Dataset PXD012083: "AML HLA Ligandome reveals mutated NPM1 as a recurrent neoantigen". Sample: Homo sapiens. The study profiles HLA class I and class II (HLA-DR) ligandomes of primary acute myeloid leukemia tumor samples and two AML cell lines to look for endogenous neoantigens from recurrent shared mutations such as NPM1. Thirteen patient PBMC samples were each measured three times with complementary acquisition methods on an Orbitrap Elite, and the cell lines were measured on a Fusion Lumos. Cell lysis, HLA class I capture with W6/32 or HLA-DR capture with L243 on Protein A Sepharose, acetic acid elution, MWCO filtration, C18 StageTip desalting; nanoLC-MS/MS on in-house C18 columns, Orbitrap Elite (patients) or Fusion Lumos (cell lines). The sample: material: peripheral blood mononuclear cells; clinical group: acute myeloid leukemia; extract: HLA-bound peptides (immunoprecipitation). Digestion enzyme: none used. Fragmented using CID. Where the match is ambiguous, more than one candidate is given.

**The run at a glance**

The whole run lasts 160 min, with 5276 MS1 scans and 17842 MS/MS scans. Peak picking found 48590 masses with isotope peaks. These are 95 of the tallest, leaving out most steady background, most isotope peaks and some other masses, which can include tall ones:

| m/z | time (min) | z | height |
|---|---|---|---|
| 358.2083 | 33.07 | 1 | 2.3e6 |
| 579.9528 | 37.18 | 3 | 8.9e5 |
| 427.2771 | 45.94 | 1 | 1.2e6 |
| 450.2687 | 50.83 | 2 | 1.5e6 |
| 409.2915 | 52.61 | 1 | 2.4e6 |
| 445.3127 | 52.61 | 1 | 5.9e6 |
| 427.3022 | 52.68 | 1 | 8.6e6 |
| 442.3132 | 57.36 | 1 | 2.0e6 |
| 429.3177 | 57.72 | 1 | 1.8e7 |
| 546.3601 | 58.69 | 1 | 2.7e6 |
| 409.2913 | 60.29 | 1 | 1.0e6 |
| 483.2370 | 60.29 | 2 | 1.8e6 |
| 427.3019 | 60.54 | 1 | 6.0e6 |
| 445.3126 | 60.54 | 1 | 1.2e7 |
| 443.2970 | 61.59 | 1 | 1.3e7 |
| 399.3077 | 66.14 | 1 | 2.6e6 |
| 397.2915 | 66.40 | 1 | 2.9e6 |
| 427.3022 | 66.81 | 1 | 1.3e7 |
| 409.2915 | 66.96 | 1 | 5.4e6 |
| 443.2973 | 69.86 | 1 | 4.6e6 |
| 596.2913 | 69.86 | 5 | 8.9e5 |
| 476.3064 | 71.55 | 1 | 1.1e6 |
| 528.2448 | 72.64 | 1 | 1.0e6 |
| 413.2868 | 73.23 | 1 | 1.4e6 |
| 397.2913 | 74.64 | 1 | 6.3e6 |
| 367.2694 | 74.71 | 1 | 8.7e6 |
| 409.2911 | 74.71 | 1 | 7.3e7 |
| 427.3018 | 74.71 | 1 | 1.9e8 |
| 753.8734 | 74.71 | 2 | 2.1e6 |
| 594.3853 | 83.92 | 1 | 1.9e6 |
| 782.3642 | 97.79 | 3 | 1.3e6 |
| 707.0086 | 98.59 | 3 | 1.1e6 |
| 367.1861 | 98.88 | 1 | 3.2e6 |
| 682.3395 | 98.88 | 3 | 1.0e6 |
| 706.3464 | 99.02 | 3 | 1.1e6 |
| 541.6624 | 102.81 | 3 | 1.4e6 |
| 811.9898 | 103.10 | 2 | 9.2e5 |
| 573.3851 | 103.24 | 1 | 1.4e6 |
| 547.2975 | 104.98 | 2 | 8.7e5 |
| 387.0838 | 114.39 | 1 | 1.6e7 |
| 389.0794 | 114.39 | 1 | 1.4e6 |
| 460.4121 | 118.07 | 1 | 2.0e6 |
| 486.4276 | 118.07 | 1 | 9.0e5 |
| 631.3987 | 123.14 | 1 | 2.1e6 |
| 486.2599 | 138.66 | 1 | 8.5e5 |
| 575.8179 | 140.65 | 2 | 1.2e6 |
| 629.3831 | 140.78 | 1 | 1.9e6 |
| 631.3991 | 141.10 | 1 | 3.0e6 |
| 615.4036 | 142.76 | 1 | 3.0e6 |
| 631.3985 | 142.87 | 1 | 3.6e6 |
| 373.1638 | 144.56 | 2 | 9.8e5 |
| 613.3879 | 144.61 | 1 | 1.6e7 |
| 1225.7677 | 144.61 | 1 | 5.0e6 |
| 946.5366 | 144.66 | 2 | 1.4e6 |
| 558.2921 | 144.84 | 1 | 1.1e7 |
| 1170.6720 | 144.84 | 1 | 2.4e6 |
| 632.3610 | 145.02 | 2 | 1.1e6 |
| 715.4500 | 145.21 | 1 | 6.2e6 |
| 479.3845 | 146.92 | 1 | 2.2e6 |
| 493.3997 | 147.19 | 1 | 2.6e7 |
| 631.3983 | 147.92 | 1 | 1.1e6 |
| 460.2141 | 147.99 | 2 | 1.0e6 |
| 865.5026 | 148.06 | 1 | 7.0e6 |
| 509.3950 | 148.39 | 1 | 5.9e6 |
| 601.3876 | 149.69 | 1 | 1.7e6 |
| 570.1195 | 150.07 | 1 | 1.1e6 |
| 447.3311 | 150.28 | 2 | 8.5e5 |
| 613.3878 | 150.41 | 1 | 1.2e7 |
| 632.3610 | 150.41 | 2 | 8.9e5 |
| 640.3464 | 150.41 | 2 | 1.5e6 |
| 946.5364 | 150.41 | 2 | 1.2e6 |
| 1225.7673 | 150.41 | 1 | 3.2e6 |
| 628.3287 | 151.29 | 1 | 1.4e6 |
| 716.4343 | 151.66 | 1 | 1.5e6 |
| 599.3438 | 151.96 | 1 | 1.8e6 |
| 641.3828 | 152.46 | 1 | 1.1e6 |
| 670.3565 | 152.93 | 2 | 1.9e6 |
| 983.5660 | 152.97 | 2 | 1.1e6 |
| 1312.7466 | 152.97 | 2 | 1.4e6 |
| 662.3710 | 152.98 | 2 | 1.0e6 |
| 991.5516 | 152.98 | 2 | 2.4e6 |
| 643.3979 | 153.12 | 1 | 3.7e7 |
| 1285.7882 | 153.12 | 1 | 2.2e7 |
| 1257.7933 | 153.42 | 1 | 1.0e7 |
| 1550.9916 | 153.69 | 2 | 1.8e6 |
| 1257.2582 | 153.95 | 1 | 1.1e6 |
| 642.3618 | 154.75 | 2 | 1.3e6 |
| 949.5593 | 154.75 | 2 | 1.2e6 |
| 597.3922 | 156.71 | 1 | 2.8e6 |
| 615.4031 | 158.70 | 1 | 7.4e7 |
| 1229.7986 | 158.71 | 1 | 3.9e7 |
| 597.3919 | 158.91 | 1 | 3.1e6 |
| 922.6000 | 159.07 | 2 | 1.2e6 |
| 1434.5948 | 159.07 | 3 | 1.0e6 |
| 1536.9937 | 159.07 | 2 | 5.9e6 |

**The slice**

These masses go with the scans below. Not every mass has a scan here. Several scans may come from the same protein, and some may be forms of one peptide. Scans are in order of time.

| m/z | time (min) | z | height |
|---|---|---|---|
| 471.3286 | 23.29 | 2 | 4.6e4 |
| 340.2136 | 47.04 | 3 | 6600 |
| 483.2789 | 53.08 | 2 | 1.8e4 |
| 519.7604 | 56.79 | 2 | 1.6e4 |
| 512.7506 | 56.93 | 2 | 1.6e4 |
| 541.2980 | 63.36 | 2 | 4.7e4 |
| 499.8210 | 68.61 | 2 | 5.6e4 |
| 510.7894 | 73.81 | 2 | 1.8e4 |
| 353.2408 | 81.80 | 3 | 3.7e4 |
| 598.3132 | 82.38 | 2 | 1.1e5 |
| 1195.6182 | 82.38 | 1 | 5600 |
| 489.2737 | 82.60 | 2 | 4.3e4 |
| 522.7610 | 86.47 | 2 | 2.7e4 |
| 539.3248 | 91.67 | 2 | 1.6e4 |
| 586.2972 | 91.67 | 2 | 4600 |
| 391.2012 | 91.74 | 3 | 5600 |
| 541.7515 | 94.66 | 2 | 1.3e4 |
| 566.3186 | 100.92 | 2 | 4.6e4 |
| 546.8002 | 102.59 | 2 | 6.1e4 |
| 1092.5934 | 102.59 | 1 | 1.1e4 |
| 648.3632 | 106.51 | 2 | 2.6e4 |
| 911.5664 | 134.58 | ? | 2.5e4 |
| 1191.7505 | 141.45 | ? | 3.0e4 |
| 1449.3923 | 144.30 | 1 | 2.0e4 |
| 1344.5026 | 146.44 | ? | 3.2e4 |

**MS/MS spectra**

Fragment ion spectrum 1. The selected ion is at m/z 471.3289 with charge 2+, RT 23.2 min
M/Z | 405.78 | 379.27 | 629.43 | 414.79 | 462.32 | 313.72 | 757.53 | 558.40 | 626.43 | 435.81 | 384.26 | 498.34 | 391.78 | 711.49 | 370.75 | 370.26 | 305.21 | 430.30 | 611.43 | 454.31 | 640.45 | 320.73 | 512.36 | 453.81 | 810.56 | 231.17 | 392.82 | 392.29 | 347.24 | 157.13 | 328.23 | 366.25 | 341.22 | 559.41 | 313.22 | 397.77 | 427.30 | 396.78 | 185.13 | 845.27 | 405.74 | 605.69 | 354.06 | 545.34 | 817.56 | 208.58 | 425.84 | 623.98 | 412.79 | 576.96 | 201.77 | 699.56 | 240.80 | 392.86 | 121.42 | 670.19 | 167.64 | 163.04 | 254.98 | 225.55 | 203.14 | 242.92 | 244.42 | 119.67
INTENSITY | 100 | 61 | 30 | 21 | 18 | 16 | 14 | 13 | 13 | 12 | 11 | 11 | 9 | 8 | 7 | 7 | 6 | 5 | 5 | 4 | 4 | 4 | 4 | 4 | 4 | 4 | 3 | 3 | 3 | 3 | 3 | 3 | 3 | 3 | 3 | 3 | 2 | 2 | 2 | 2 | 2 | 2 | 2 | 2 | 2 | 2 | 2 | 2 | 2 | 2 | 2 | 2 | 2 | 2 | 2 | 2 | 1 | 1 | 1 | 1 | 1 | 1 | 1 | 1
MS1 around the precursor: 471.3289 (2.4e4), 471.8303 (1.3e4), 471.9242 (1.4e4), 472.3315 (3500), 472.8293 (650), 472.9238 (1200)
Explained peaks:
y2	231.17
y4	430.30
y5	558.40
y6	629.43
y7	757.53
y7++	379.27
y8++	435.81
b2	185.13
b3	313.22
b4	384.26
b5	512.36
b6	640.45
b6++	320.73
b7	711.49
b8	810.56
b8++	405.78
y7-NH3++	370.75
y8-NH3++	427.30
b4-H2O	366.25
b7-H2O++	347.24
b8-H2O++	396.78
a2	157.13
precursor-H2O++	462.32
internal KAK	328.23
Best candidate: ALKAKKAVL - very strong, 99%
From: Large ribosomal subunit protein uL23 (RPL23A, P62750)

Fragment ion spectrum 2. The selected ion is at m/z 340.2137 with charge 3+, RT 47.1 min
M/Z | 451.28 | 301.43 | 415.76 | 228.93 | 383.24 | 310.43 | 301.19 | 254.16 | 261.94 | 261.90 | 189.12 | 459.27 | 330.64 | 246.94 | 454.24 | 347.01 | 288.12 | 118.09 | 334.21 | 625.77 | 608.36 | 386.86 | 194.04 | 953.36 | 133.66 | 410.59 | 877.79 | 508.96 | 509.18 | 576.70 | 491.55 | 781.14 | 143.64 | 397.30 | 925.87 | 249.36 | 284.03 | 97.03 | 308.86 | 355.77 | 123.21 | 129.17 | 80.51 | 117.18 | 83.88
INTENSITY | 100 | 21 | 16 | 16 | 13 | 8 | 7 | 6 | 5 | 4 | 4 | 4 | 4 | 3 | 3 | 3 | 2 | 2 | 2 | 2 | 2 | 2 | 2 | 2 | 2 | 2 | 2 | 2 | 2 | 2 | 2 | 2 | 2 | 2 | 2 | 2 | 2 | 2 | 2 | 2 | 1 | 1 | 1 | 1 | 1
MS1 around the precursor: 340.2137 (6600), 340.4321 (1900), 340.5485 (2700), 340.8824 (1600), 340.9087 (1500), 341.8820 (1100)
Explained peaks:
y1	118.09
y2	189.12
y7++	383.24
b2	254.16
b7++	415.76
b8++	451.28
precursor-H2O+++	334.21
Best candidate: RPHRGILAV - strong, 90%
From: Unconventional myosin-Ig (MYO1G, B0I1T2)

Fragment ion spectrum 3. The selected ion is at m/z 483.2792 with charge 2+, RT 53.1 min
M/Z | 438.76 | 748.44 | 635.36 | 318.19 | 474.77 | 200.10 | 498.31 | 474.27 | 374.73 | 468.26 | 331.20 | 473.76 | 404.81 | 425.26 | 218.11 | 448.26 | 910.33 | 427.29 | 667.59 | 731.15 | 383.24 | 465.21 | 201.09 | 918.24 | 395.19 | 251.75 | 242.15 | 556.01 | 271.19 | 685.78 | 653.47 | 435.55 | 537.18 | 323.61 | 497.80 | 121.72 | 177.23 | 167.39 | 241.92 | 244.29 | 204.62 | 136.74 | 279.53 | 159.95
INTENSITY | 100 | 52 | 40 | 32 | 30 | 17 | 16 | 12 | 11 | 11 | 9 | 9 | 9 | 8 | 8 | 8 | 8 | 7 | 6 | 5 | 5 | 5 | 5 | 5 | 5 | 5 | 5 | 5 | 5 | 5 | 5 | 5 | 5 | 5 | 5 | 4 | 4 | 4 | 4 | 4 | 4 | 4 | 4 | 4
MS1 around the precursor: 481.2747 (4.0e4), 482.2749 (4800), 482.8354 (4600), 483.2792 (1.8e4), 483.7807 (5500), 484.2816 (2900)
Explained peaks:
y2	218.11
y3	331.20
y4	468.26
b4	498.31
b5	635.36
b5++	318.19
b6	748.44
b6++	374.73
b7++	438.76
y2-H2O	200.10
y2-NH3	201.09
precursor-H2O++	474.27
precursor-NH3++	474.77
internal IQ	242.15
Best candidate: REIVHIQA - weak, 45% / REIVHLQA - weak, 45%
These differ only by I and L, which have the same mass.
From: Tubulin beta chain (TUBB, P07437) (or a close relative)

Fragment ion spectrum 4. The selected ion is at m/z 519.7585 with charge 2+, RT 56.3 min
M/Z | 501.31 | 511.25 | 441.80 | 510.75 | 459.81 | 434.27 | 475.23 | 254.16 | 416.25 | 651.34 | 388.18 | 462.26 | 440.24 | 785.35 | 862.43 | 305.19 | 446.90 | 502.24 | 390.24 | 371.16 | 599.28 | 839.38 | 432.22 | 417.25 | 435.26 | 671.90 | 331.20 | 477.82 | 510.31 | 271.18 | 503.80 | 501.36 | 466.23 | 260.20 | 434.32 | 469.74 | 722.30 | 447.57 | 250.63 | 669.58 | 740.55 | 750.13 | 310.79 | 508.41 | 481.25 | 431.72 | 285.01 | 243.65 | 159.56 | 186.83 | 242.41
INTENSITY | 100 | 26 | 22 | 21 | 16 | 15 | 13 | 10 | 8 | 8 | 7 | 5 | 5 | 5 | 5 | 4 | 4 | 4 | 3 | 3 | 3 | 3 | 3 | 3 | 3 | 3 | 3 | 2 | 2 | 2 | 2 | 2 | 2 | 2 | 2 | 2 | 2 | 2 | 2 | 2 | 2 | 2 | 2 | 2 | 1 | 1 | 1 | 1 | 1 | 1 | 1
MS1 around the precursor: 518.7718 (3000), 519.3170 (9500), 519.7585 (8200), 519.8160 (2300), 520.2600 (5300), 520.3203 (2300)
Explained peaks:
y4	388.18
y6	599.28
y7	785.35
b2	254.16
b3	440.24
b5	651.34
b7	862.43
b7++	431.72
b8++	475.23
y4-NH3	371.16
b8-H2O++	466.23
precursor-H2O++	510.75
precursor-NH3++	511.25
Best candidate: RPWPNPNSA - very strong, 99%
From: Single-stranded DNA-binding protein 3 (SSBP3, Q9BWW4)

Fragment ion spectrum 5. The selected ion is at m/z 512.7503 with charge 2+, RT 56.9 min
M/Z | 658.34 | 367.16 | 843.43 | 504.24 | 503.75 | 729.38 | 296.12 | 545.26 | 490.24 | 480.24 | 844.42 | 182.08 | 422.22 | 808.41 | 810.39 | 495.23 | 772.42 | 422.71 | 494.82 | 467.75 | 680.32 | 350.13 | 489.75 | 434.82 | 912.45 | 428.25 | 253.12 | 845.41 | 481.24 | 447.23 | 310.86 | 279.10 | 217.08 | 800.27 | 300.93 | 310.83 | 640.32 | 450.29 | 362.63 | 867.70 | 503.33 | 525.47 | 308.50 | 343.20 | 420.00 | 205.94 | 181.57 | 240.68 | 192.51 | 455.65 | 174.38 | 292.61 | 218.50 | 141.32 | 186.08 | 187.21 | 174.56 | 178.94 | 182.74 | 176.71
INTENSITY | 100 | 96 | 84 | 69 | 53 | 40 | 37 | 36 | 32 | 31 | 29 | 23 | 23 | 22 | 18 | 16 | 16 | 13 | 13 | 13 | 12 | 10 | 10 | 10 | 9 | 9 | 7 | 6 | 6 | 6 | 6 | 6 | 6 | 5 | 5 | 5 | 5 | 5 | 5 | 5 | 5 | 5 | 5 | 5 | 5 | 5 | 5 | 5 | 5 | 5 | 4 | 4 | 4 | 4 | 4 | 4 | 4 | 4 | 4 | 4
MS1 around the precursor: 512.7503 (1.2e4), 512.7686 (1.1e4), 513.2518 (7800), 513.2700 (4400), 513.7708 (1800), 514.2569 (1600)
Explained peaks:
y2	296.12
y3	367.16
y4	480.24
y6	680.32
y7	808.41
b2	217.08
b5	545.26
b6	658.34
b7	729.38
b8	843.43
b8++	422.22
y2-NH3	279.10
y3-NH3	350.13
b6-H2O	640.32
precursor-H2O++	503.75
precursor-NH3++	504.24
Best candidate: DTKEAIANY - very strong, 99%
From: Protein SCO1 homolog, mitochondrial (SCO1, O75880)

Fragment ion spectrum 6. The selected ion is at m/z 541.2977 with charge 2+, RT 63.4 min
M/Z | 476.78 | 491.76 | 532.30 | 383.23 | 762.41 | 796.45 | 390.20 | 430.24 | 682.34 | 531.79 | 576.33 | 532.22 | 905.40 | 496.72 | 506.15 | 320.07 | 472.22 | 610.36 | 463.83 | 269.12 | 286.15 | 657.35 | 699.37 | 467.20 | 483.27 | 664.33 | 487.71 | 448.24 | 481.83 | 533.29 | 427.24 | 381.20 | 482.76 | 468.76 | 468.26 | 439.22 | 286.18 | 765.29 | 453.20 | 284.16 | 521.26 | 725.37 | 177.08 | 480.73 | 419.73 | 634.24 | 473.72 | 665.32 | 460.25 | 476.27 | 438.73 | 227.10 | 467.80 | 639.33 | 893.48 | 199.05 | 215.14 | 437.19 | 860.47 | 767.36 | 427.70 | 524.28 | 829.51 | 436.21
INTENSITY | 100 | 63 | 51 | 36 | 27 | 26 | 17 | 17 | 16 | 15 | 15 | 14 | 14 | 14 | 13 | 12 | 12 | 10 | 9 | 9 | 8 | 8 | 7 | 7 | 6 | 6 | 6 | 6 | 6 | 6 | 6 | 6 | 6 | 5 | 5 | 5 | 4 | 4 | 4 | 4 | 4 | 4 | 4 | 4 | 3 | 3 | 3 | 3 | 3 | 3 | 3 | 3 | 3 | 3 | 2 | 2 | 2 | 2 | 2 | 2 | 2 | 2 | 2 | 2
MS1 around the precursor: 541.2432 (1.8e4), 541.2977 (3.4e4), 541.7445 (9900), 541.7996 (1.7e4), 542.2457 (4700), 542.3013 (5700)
Explained peaks:
y3	286.18
y4	383.23
y6	610.36
y7	796.45
y8++	476.78
b2	286.15
b5	699.37
b7	893.48
b8++	482.76
y8-NH3++	468.26
b2-NH3	269.12
b5-NH3	682.34
b6-NH3++	390.20
b7-NH3++	438.73
precursor-H2O++	532.30
y8-NH3++ 13C	468.76
Best candidate: ERWARPPAV - very strong, 99%
From: F-BAR and double SH3 domains protein 2 (FCHSD2, O94868)

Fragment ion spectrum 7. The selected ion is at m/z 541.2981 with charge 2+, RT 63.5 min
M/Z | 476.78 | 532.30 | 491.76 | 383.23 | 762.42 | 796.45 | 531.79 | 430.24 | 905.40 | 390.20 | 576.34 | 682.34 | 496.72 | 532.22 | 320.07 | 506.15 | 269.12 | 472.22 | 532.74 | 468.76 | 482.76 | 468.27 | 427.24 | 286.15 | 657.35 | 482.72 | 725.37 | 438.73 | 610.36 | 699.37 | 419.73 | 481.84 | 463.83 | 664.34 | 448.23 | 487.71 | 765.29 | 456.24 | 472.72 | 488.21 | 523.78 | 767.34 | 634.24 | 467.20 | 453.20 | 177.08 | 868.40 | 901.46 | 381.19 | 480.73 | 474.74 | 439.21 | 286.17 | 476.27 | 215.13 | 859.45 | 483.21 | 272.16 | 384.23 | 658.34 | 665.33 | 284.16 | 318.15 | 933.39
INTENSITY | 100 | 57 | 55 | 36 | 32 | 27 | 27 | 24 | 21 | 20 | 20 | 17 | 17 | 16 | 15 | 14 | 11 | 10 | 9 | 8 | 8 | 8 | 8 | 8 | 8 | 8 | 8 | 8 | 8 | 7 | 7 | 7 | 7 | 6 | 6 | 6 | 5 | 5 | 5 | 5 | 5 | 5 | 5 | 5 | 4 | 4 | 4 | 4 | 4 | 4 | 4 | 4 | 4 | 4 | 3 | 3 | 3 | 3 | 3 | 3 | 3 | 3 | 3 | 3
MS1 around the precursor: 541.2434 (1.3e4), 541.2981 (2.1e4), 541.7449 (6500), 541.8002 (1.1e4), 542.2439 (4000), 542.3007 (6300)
The same precursor as scan 6 and at about the same time. Recurring here: that scan's b2, b5, b8++, y3, y4, y6, y7 and y8++.
Explained peaks:
y3	286.17
y4	383.23
y6	610.36
y7	796.45
y8++	476.78
b2	286.15
b3	472.22
b5	699.37
b8++	482.76
y8-NH3++	468.27
b2-NH3	269.12
b5-NH3	682.34
b6-NH3++	390.20
b7-NH3++	438.73
precursor-H2O++	532.30
Best candidate: ERWARPPAV - very strong, 99%
From: F-BAR and double SH3 domains protein 2 (FCHSD2, O94868)

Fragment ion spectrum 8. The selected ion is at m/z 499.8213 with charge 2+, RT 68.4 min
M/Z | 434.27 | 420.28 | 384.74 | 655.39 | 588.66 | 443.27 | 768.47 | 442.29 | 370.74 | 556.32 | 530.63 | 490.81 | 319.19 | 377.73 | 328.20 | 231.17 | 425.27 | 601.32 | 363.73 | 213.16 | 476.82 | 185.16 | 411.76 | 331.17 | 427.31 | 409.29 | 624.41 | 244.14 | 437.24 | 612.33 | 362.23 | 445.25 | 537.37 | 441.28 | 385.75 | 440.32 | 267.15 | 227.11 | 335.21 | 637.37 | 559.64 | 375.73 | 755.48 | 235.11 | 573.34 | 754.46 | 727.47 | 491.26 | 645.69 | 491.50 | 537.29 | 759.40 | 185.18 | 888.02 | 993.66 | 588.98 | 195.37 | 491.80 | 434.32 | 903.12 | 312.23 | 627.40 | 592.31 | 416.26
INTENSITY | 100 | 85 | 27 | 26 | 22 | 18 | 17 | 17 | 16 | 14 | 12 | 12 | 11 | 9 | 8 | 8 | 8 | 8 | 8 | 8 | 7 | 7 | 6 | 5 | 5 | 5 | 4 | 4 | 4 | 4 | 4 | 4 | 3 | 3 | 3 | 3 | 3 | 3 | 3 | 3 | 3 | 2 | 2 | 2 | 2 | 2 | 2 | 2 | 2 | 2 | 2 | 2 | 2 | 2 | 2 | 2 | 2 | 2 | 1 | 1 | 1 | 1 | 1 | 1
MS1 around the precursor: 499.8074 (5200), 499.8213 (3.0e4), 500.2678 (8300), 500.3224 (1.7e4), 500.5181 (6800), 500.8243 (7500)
Explained peaks:
y2	231.17
b2	244.14
b3	331.17
b5	556.32
b6	655.39
b6++	328.20
b7	768.47
b7++	384.74
b8++	434.27
b6-H2O++	319.19
b7-H2O++	375.73
b8-H2O++	425.27
a6	627.40
precursor-H2O++	490.81
internal VLV	312.23
internal PKVLV	537.37
Best candidate: SRSPKVLVL - very strong, 99%
From: ATP-dependent RNA helicase DDX50 (DDX50, Q9BQ39)

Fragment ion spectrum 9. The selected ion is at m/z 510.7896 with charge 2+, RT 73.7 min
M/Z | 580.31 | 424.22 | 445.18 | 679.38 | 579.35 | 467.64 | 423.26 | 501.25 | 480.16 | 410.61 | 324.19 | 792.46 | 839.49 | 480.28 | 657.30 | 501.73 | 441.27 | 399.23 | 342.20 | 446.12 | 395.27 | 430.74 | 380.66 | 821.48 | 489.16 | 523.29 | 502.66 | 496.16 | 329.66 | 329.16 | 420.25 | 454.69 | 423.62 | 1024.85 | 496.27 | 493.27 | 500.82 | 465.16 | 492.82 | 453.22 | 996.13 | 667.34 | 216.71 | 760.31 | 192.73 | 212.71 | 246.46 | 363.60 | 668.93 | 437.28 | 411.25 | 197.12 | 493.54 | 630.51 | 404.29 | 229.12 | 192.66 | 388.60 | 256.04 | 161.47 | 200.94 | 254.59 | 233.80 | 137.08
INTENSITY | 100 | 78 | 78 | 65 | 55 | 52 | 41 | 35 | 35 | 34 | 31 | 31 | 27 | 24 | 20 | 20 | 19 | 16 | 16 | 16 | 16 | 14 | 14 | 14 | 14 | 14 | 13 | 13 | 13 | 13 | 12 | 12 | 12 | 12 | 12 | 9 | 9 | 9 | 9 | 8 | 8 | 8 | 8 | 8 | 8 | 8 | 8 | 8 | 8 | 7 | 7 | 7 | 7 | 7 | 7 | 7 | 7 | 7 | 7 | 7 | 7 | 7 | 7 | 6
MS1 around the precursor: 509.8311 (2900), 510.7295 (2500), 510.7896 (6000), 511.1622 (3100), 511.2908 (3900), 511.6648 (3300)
Explained peaks:
y3	424.22
y4	523.29
y5	580.31
y6	679.38
y7	792.46
b2	229.12
b3	342.20
b4	441.27
b8	839.49
b8++	420.25
b3-H2O	324.19
b4-H2O	423.26
b5-H2O	480.28
b6-H2O	579.35
b8-H2O	821.48
b8-H2O++	411.25
internal GVNK	399.23
Best candidate: EVIVGVNKY - very strong, 99%
From: Methylmalonyl-CoA mutase, mitochondrial (MMUT, P22033)

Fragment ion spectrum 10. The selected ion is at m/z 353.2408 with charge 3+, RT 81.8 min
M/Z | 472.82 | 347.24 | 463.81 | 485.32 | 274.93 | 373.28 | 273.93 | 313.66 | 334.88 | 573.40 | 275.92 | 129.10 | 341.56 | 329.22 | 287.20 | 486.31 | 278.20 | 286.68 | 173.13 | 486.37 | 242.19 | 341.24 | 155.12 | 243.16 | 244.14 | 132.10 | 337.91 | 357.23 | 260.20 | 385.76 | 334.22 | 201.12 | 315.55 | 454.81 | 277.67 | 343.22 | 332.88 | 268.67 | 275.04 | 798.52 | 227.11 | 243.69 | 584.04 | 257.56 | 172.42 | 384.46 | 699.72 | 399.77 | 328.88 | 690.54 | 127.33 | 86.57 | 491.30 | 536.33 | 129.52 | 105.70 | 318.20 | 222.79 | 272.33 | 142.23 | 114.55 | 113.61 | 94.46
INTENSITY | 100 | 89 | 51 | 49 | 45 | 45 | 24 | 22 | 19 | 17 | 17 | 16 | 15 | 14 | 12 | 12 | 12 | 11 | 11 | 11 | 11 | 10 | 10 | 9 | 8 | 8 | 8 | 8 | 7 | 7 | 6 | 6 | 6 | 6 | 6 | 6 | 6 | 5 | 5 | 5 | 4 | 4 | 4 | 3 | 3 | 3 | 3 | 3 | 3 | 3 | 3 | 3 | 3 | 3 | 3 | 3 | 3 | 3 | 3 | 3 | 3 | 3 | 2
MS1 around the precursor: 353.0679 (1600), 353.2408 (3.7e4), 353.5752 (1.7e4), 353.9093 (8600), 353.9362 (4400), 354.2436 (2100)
Explained peaks:
y1	132.10
y2	260.20
y3	373.28
y4	486.37
y4++	243.69
y5	573.40
y5++	287.20
b2	244.14
b3	357.23
b4	485.32
b4++	243.16
b5++	286.68
b6++	343.22
b7	798.52
b7++	399.77
b8++	463.81
y2-H2O	242.19
y5-H2O++	278.20
b2-NH3	227.11
b5-H2O++	277.67
b6-H2O++	334.22
b8-H2O++	454.81
a3	329.22
precursor-H2O+++	347.24
internal SI-CO	173.13
internal SI	201.12
Best candidate: SRLKSILKL - very strong, 99%
From: Protein LLP homolog (LLPH, Q9BRT6)

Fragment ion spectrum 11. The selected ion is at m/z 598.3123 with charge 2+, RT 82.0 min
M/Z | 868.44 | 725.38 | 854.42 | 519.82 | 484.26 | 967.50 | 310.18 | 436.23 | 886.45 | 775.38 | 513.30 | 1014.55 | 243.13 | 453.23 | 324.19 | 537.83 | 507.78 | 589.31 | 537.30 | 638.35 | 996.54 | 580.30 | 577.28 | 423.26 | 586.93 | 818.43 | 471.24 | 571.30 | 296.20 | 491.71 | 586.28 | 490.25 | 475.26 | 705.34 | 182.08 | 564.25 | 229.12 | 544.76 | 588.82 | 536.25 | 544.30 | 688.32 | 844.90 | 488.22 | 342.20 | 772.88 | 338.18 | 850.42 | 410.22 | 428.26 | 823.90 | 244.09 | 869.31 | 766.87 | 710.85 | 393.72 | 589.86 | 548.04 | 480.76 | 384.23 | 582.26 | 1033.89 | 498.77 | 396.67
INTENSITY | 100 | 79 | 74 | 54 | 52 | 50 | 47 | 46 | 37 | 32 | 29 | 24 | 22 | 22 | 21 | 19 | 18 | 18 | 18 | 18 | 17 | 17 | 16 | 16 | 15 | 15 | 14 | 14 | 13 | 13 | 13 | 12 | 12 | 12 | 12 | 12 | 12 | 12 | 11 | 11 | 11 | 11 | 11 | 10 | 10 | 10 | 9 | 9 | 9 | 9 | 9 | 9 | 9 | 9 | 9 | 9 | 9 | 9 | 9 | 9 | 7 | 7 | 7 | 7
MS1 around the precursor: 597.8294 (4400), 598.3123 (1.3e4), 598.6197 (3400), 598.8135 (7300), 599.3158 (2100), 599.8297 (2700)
Explained peaks:
y2	310.18
y3	423.26
y4	537.30
y5	638.35
y6	725.38
y7	854.42
y8	967.50
y8++	484.26
b2	229.12
b3	342.20
b4	471.24
b8	886.45
b9	1014.55
b9++	507.78
y8-H2O++	475.26
b3-H2O	324.19
b4-H2O	453.23
b8-H2O	868.44
b9-H2O	996.54
b9-H2O++	498.77
precursor-H2O++	589.31
internal IE	243.13
Best candidate: EVIESTNLKY - very strong, 99%
From: Transformation/transcription domain-associated protein (TRRAP, Q9Y4A5)

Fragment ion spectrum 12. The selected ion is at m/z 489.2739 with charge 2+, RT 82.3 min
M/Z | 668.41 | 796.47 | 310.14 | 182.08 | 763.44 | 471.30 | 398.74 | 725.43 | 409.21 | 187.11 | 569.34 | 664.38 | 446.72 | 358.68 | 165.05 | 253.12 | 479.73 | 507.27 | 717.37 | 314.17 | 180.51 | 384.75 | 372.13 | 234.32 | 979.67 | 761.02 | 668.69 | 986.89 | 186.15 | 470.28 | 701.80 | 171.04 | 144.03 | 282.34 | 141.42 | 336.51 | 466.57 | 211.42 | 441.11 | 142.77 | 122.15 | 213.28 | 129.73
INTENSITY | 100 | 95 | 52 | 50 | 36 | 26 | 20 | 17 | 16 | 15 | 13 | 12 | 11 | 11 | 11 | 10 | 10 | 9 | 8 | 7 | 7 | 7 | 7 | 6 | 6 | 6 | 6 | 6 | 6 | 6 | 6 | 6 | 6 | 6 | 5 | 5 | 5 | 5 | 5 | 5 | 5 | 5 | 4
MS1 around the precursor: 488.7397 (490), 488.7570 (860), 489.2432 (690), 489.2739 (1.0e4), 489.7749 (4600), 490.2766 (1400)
Explained peaks:
y1	182.08
y2	253.12
y3	310.14
y4	409.21
y6	664.38
y7	763.44
b3	314.17
b4	470.28
b5	569.34
b6	668.41
b7	725.43
b8	796.47
b8++	398.74
a2	187.11
Best candidate: DVVRVVGAY - very strong, 99%
From: GH3 domain-containing protein (GHDC, Q8N2G8)

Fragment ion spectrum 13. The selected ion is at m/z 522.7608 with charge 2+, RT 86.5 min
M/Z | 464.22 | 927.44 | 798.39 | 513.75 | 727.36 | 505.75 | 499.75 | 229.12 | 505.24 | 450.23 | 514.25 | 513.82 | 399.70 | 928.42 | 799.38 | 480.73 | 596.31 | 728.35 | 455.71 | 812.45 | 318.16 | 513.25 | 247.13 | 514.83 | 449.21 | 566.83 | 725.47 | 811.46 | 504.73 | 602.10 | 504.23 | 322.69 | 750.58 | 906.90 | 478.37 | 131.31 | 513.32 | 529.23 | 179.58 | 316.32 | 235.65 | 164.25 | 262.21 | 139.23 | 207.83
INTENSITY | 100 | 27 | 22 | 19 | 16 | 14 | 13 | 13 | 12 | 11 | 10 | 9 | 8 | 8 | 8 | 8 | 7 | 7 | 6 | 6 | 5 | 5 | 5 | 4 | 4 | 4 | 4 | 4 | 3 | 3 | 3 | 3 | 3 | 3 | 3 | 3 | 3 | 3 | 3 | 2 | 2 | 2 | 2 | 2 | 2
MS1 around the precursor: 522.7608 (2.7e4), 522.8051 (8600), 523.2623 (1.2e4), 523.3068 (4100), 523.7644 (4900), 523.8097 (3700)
Explained peaks:
y2	247.13
y3	318.16
y4	449.21
b5	596.31
b6	727.36
b7	798.39
b7++	399.70
b8	927.44
b8++	464.22
y2-H2O	229.12
b8-NH3++	455.71
precursor-H2O++	513.75
precursor-NH3++	514.25
Best candidate: RPNDIMAEV - very strong, 98%
From: 5'-AMP-activated protein kinase catalytic subunit alpha-1 (PRKAA1, Q13131)

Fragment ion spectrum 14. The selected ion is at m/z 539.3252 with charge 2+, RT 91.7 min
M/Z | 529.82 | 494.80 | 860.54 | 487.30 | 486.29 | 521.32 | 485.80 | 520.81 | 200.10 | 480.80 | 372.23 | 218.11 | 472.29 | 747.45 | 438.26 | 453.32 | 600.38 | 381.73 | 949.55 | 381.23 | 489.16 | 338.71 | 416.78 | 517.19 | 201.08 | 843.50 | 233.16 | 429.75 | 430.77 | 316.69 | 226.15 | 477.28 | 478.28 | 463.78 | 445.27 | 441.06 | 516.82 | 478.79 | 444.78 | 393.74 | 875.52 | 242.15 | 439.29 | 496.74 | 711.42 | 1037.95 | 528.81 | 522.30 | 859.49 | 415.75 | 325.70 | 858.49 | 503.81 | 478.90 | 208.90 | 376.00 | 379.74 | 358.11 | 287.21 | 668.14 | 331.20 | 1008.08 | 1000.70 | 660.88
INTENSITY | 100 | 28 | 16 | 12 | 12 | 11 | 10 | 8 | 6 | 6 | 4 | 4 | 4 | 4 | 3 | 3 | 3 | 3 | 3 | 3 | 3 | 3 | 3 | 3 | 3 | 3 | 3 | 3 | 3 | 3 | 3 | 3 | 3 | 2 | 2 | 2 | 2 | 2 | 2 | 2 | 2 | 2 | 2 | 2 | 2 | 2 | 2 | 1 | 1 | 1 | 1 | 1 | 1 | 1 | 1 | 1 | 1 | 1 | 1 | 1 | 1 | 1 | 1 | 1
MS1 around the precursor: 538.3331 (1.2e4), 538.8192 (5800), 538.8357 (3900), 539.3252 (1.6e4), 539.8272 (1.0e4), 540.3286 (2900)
Explained peaks:
y2	218.11
y3	331.20
y8	949.55
b2	226.15
b4	453.32
b5	600.38
b6	747.45
b7	860.54
b7++	430.77
b8++	494.80
y2-H2O	200.10
b7-NH3	843.50
b8-H2O++	485.80
b8-NH3++	486.29
internal PKVF	472.29
Best candidate: KPKVFFIQA - very strong, 99%
From: Caspase-8 (CASP8, Q14790)

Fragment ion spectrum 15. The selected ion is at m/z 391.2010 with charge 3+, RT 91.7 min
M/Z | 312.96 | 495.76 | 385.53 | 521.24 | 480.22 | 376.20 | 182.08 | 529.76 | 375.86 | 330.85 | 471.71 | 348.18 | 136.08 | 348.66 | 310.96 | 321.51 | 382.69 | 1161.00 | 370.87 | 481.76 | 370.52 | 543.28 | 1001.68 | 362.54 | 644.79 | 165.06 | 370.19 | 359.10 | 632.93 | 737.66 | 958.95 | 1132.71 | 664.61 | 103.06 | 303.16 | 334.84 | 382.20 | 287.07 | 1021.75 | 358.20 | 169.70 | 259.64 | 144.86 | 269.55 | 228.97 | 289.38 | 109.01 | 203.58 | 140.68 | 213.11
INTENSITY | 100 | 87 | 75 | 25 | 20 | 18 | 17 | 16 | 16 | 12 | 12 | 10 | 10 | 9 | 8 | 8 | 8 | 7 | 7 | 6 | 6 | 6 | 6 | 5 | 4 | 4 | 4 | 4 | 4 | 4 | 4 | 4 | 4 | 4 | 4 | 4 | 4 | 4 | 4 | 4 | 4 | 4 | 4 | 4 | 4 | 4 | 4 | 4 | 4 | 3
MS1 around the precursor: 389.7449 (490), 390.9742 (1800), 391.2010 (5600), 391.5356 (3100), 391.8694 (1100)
Explained peaks:
y1	182.08
y7++	480.22
y8++	529.76
b6++	358.20
b8++	495.76
y7-NH3++	471.71
y8-NH3++	521.24
precursor-NH3+++	385.53
Imm-Y	136.08
Best candidate: IVDHIHFQY - strong, 95%
From: Dolichyl pyrophosphate Glc1Man9GlcNAc2 alpha-1,3-glucosyltransferase (ALG8, Q9BVK2)

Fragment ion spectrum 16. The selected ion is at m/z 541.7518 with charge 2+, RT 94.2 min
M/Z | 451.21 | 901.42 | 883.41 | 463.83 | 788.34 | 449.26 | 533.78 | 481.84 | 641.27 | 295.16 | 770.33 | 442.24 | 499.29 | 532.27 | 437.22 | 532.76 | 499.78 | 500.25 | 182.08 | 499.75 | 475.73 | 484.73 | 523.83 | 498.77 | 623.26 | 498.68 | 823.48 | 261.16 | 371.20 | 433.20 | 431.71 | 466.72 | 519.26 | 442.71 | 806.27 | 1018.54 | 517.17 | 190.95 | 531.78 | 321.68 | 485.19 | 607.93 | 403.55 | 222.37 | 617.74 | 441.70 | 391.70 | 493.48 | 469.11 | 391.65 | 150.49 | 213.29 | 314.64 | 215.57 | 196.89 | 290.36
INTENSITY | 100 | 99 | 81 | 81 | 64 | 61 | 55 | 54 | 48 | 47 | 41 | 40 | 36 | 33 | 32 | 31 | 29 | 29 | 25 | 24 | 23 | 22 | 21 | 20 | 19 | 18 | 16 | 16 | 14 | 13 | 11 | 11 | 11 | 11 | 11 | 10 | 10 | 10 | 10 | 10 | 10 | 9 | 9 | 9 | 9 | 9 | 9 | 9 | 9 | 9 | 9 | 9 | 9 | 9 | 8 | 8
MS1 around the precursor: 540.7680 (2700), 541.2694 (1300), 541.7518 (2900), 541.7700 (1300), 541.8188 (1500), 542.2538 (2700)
Explained peaks:
y2	295.16
y3	442.24
b4	485.19
b6	641.27
b7	788.34
b8	901.42
b8++	451.21
b6-H2O	623.26
b7-H2O	770.33
b8-H2O	883.41
Best candidate: EAM(+15.99)HGVFLY - strong, 95%
From: Methionine synthase (MTR, Q99707)

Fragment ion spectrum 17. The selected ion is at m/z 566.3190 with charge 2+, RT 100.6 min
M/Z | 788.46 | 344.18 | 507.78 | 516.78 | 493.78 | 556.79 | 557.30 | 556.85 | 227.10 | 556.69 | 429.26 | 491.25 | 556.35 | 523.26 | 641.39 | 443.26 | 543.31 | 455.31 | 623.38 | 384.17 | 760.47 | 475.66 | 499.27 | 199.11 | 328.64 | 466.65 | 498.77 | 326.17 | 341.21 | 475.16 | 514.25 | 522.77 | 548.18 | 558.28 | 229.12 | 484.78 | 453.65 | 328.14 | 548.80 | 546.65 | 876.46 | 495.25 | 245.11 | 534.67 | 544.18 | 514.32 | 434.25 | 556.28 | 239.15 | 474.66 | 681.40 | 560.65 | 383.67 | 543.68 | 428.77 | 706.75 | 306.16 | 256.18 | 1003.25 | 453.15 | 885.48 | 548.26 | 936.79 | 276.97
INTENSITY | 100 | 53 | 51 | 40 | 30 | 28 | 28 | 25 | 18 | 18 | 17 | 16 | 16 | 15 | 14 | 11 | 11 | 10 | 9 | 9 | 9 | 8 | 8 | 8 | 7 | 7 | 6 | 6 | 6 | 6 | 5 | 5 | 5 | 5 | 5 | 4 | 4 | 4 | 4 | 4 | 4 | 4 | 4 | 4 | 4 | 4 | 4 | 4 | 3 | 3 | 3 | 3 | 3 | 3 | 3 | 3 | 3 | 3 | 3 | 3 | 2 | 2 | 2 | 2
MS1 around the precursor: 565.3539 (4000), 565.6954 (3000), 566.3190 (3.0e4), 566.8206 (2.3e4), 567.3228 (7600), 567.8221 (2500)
Explained peaks:
y3	344.18
y4	491.25
y7	876.46
y8++	516.78
b2	256.18
b4	455.31
b5	641.39
b6	788.46
b7++	443.26
b8++	507.78
y2-H2O	229.12
y3-H2O	326.17
b2-NH3	239.15
b5-H2O	623.38
b8-H2O++	498.77
b8-NH3++	499.27
internal PE-CO	199.11
internal PE	227.10
Best candidate: VRAKWFPEV - very strong, 99%
From: Ras-related C3 botulinum toxin substrate 2 (RAC2, P15153)

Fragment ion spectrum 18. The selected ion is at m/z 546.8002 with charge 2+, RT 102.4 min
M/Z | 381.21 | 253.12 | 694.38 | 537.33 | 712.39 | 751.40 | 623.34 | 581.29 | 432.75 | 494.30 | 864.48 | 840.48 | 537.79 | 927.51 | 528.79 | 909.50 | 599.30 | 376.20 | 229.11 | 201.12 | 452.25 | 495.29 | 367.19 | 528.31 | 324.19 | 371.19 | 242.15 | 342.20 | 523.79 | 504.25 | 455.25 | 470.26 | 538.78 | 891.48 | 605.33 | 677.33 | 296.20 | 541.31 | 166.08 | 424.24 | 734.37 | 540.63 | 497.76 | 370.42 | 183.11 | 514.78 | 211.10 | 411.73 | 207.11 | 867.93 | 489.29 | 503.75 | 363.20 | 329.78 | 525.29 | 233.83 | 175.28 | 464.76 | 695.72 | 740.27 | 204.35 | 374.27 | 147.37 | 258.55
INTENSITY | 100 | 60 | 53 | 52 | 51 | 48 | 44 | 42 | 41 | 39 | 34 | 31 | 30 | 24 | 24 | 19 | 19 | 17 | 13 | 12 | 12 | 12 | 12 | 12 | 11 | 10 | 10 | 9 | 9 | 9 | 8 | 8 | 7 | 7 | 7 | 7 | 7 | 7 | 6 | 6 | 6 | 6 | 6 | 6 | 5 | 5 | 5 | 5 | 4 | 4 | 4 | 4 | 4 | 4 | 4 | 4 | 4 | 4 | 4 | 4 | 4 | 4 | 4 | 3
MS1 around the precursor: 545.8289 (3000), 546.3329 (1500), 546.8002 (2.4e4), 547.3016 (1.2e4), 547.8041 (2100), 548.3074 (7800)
Explained peaks:
y2	253.12
y3	381.21
y4	494.30
y5	623.34
y6	751.40
y6++	376.20
y7	864.48
y7++	432.75
b2	229.11
b3	342.20
b4	470.26
b5	599.30
b6	712.39
b7	840.48
b8	927.51
y3-H2O	363.20
y5-H2O	605.33
y6-NH3	734.37
y6-H2O++	367.19
y7-NH3++	424.24
b3-H2O	324.19
b4-H2O	452.25
b5-H2O	581.29
b6-H2O	694.38
b7-H2O++	411.73
b8-H2O	909.50
b8-H2O++	455.25
precursor-H2O++	537.79
internal IQE	371.19
Best candidate: EVIQEIKSF - very strong, 99%
From: RNA-binding protein RO60 (RO60, P10155)

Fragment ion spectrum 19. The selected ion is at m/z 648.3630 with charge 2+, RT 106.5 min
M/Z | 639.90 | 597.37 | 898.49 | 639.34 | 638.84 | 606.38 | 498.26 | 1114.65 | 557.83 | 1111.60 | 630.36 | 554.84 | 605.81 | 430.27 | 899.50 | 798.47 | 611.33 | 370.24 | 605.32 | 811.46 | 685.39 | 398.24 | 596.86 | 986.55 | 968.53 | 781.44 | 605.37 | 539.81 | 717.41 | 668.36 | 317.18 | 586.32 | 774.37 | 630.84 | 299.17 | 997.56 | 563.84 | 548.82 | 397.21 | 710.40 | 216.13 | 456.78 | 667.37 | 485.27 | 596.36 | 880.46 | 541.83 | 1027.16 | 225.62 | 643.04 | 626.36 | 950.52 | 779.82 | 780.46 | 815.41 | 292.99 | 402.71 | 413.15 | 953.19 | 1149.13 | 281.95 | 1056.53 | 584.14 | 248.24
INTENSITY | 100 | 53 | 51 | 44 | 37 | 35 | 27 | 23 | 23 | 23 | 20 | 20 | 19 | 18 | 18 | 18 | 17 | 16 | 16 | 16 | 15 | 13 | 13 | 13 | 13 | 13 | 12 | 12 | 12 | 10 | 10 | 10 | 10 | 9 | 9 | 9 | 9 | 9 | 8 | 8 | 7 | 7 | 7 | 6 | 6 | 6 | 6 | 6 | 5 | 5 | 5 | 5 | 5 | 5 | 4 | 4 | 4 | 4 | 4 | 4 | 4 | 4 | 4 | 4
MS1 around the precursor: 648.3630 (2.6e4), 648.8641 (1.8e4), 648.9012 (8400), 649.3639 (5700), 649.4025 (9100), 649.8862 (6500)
Explained peaks:
y3	397.21
y4	498.26
y5	611.33
y6	710.40
y7	811.46
y8	898.49
y9	997.56
y10	1111.60
b3	299.17
b4	398.24
b5	485.27
b6	586.32
b7	685.39
b8	798.47
b9	899.50
b10	986.55
b11	1114.65
b11++	557.83
y8-H2O	880.46
b7-H2O	667.37
b7-NH3	668.36
b8-H2O	780.46
b8-NH3	781.44
b10-H2O	968.53
b11-H2O++	548.82
a4	370.24
internal TSK	317.18
internal LTSK	430.27
Best candidate: LANVSTVLTSKY - very strong, 99%
From: Hemoglobin subunit alpha (HBA, P01966, Bos taurus) (or a close relative), a common contaminant

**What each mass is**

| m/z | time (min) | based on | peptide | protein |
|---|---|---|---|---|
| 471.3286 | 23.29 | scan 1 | ALKAKKAVL | RPL23A |
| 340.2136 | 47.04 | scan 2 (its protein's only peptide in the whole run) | RPHRGILAV | MYO1G (rests on one peptide) |
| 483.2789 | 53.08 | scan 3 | REIVHIQA (I or L uncertain) | TUBB (or a close relative) |
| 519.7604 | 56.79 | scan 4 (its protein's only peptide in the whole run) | RPWPNPNSA | SSBP3 (rests on one peptide) |
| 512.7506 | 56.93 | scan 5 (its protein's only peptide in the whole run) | DTKEAIANY | SCO1 (rests on one peptide) |
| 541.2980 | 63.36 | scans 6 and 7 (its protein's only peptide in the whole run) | ERWARPPAV | FCHSD2 (rests on one peptide) |
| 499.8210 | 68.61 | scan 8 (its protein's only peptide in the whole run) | SRSPKVLVL | DDX50 (rests on one peptide) |
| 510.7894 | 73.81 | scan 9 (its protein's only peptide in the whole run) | EVIVGVNKY | MMUT (rests on one peptide) |
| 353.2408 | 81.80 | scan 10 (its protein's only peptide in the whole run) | SRLKSILKL | LLPH (rests on one peptide) |
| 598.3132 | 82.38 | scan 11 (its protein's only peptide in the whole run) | EVIESTNLKY | TRRAP (rests on one peptide) |
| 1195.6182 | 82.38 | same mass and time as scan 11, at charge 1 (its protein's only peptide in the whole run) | EVIESTNLKY | TRRAP (rests on one peptide) |
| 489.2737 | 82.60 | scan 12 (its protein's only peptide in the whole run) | DVVRVVGAY | GHDC (rests on one peptide) |
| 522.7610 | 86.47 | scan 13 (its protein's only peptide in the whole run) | RPNDIMAEV | PRKAA1 (rests on one peptide) |
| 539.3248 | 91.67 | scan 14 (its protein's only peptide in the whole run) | KPKVFFIQA | CASP8 (rests on one peptide) |
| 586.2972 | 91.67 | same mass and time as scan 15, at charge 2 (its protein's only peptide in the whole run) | IVDHIHFQY | ALG8 (rests on one peptide) |
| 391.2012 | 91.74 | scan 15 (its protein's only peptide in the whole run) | IVDHIHFQY | ALG8 (rests on one peptide) |
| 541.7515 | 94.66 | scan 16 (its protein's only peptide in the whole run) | EAM(+15.99)HGVFLY | MTR (rests on one peptide) |
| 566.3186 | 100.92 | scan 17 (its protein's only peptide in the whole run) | VRAKWFPEV | RAC2 (rests on one peptide) |
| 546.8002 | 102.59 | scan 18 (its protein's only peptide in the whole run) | EVIQEIKSF | RO60 (rests on one peptide) |
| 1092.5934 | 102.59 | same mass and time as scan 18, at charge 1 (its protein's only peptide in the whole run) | EVIQEIKSF | RO60 (rests on one peptide) |
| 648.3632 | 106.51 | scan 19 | LANVSTVLTSKY | HBA of Bos taurus (or a close relative), a contaminant |
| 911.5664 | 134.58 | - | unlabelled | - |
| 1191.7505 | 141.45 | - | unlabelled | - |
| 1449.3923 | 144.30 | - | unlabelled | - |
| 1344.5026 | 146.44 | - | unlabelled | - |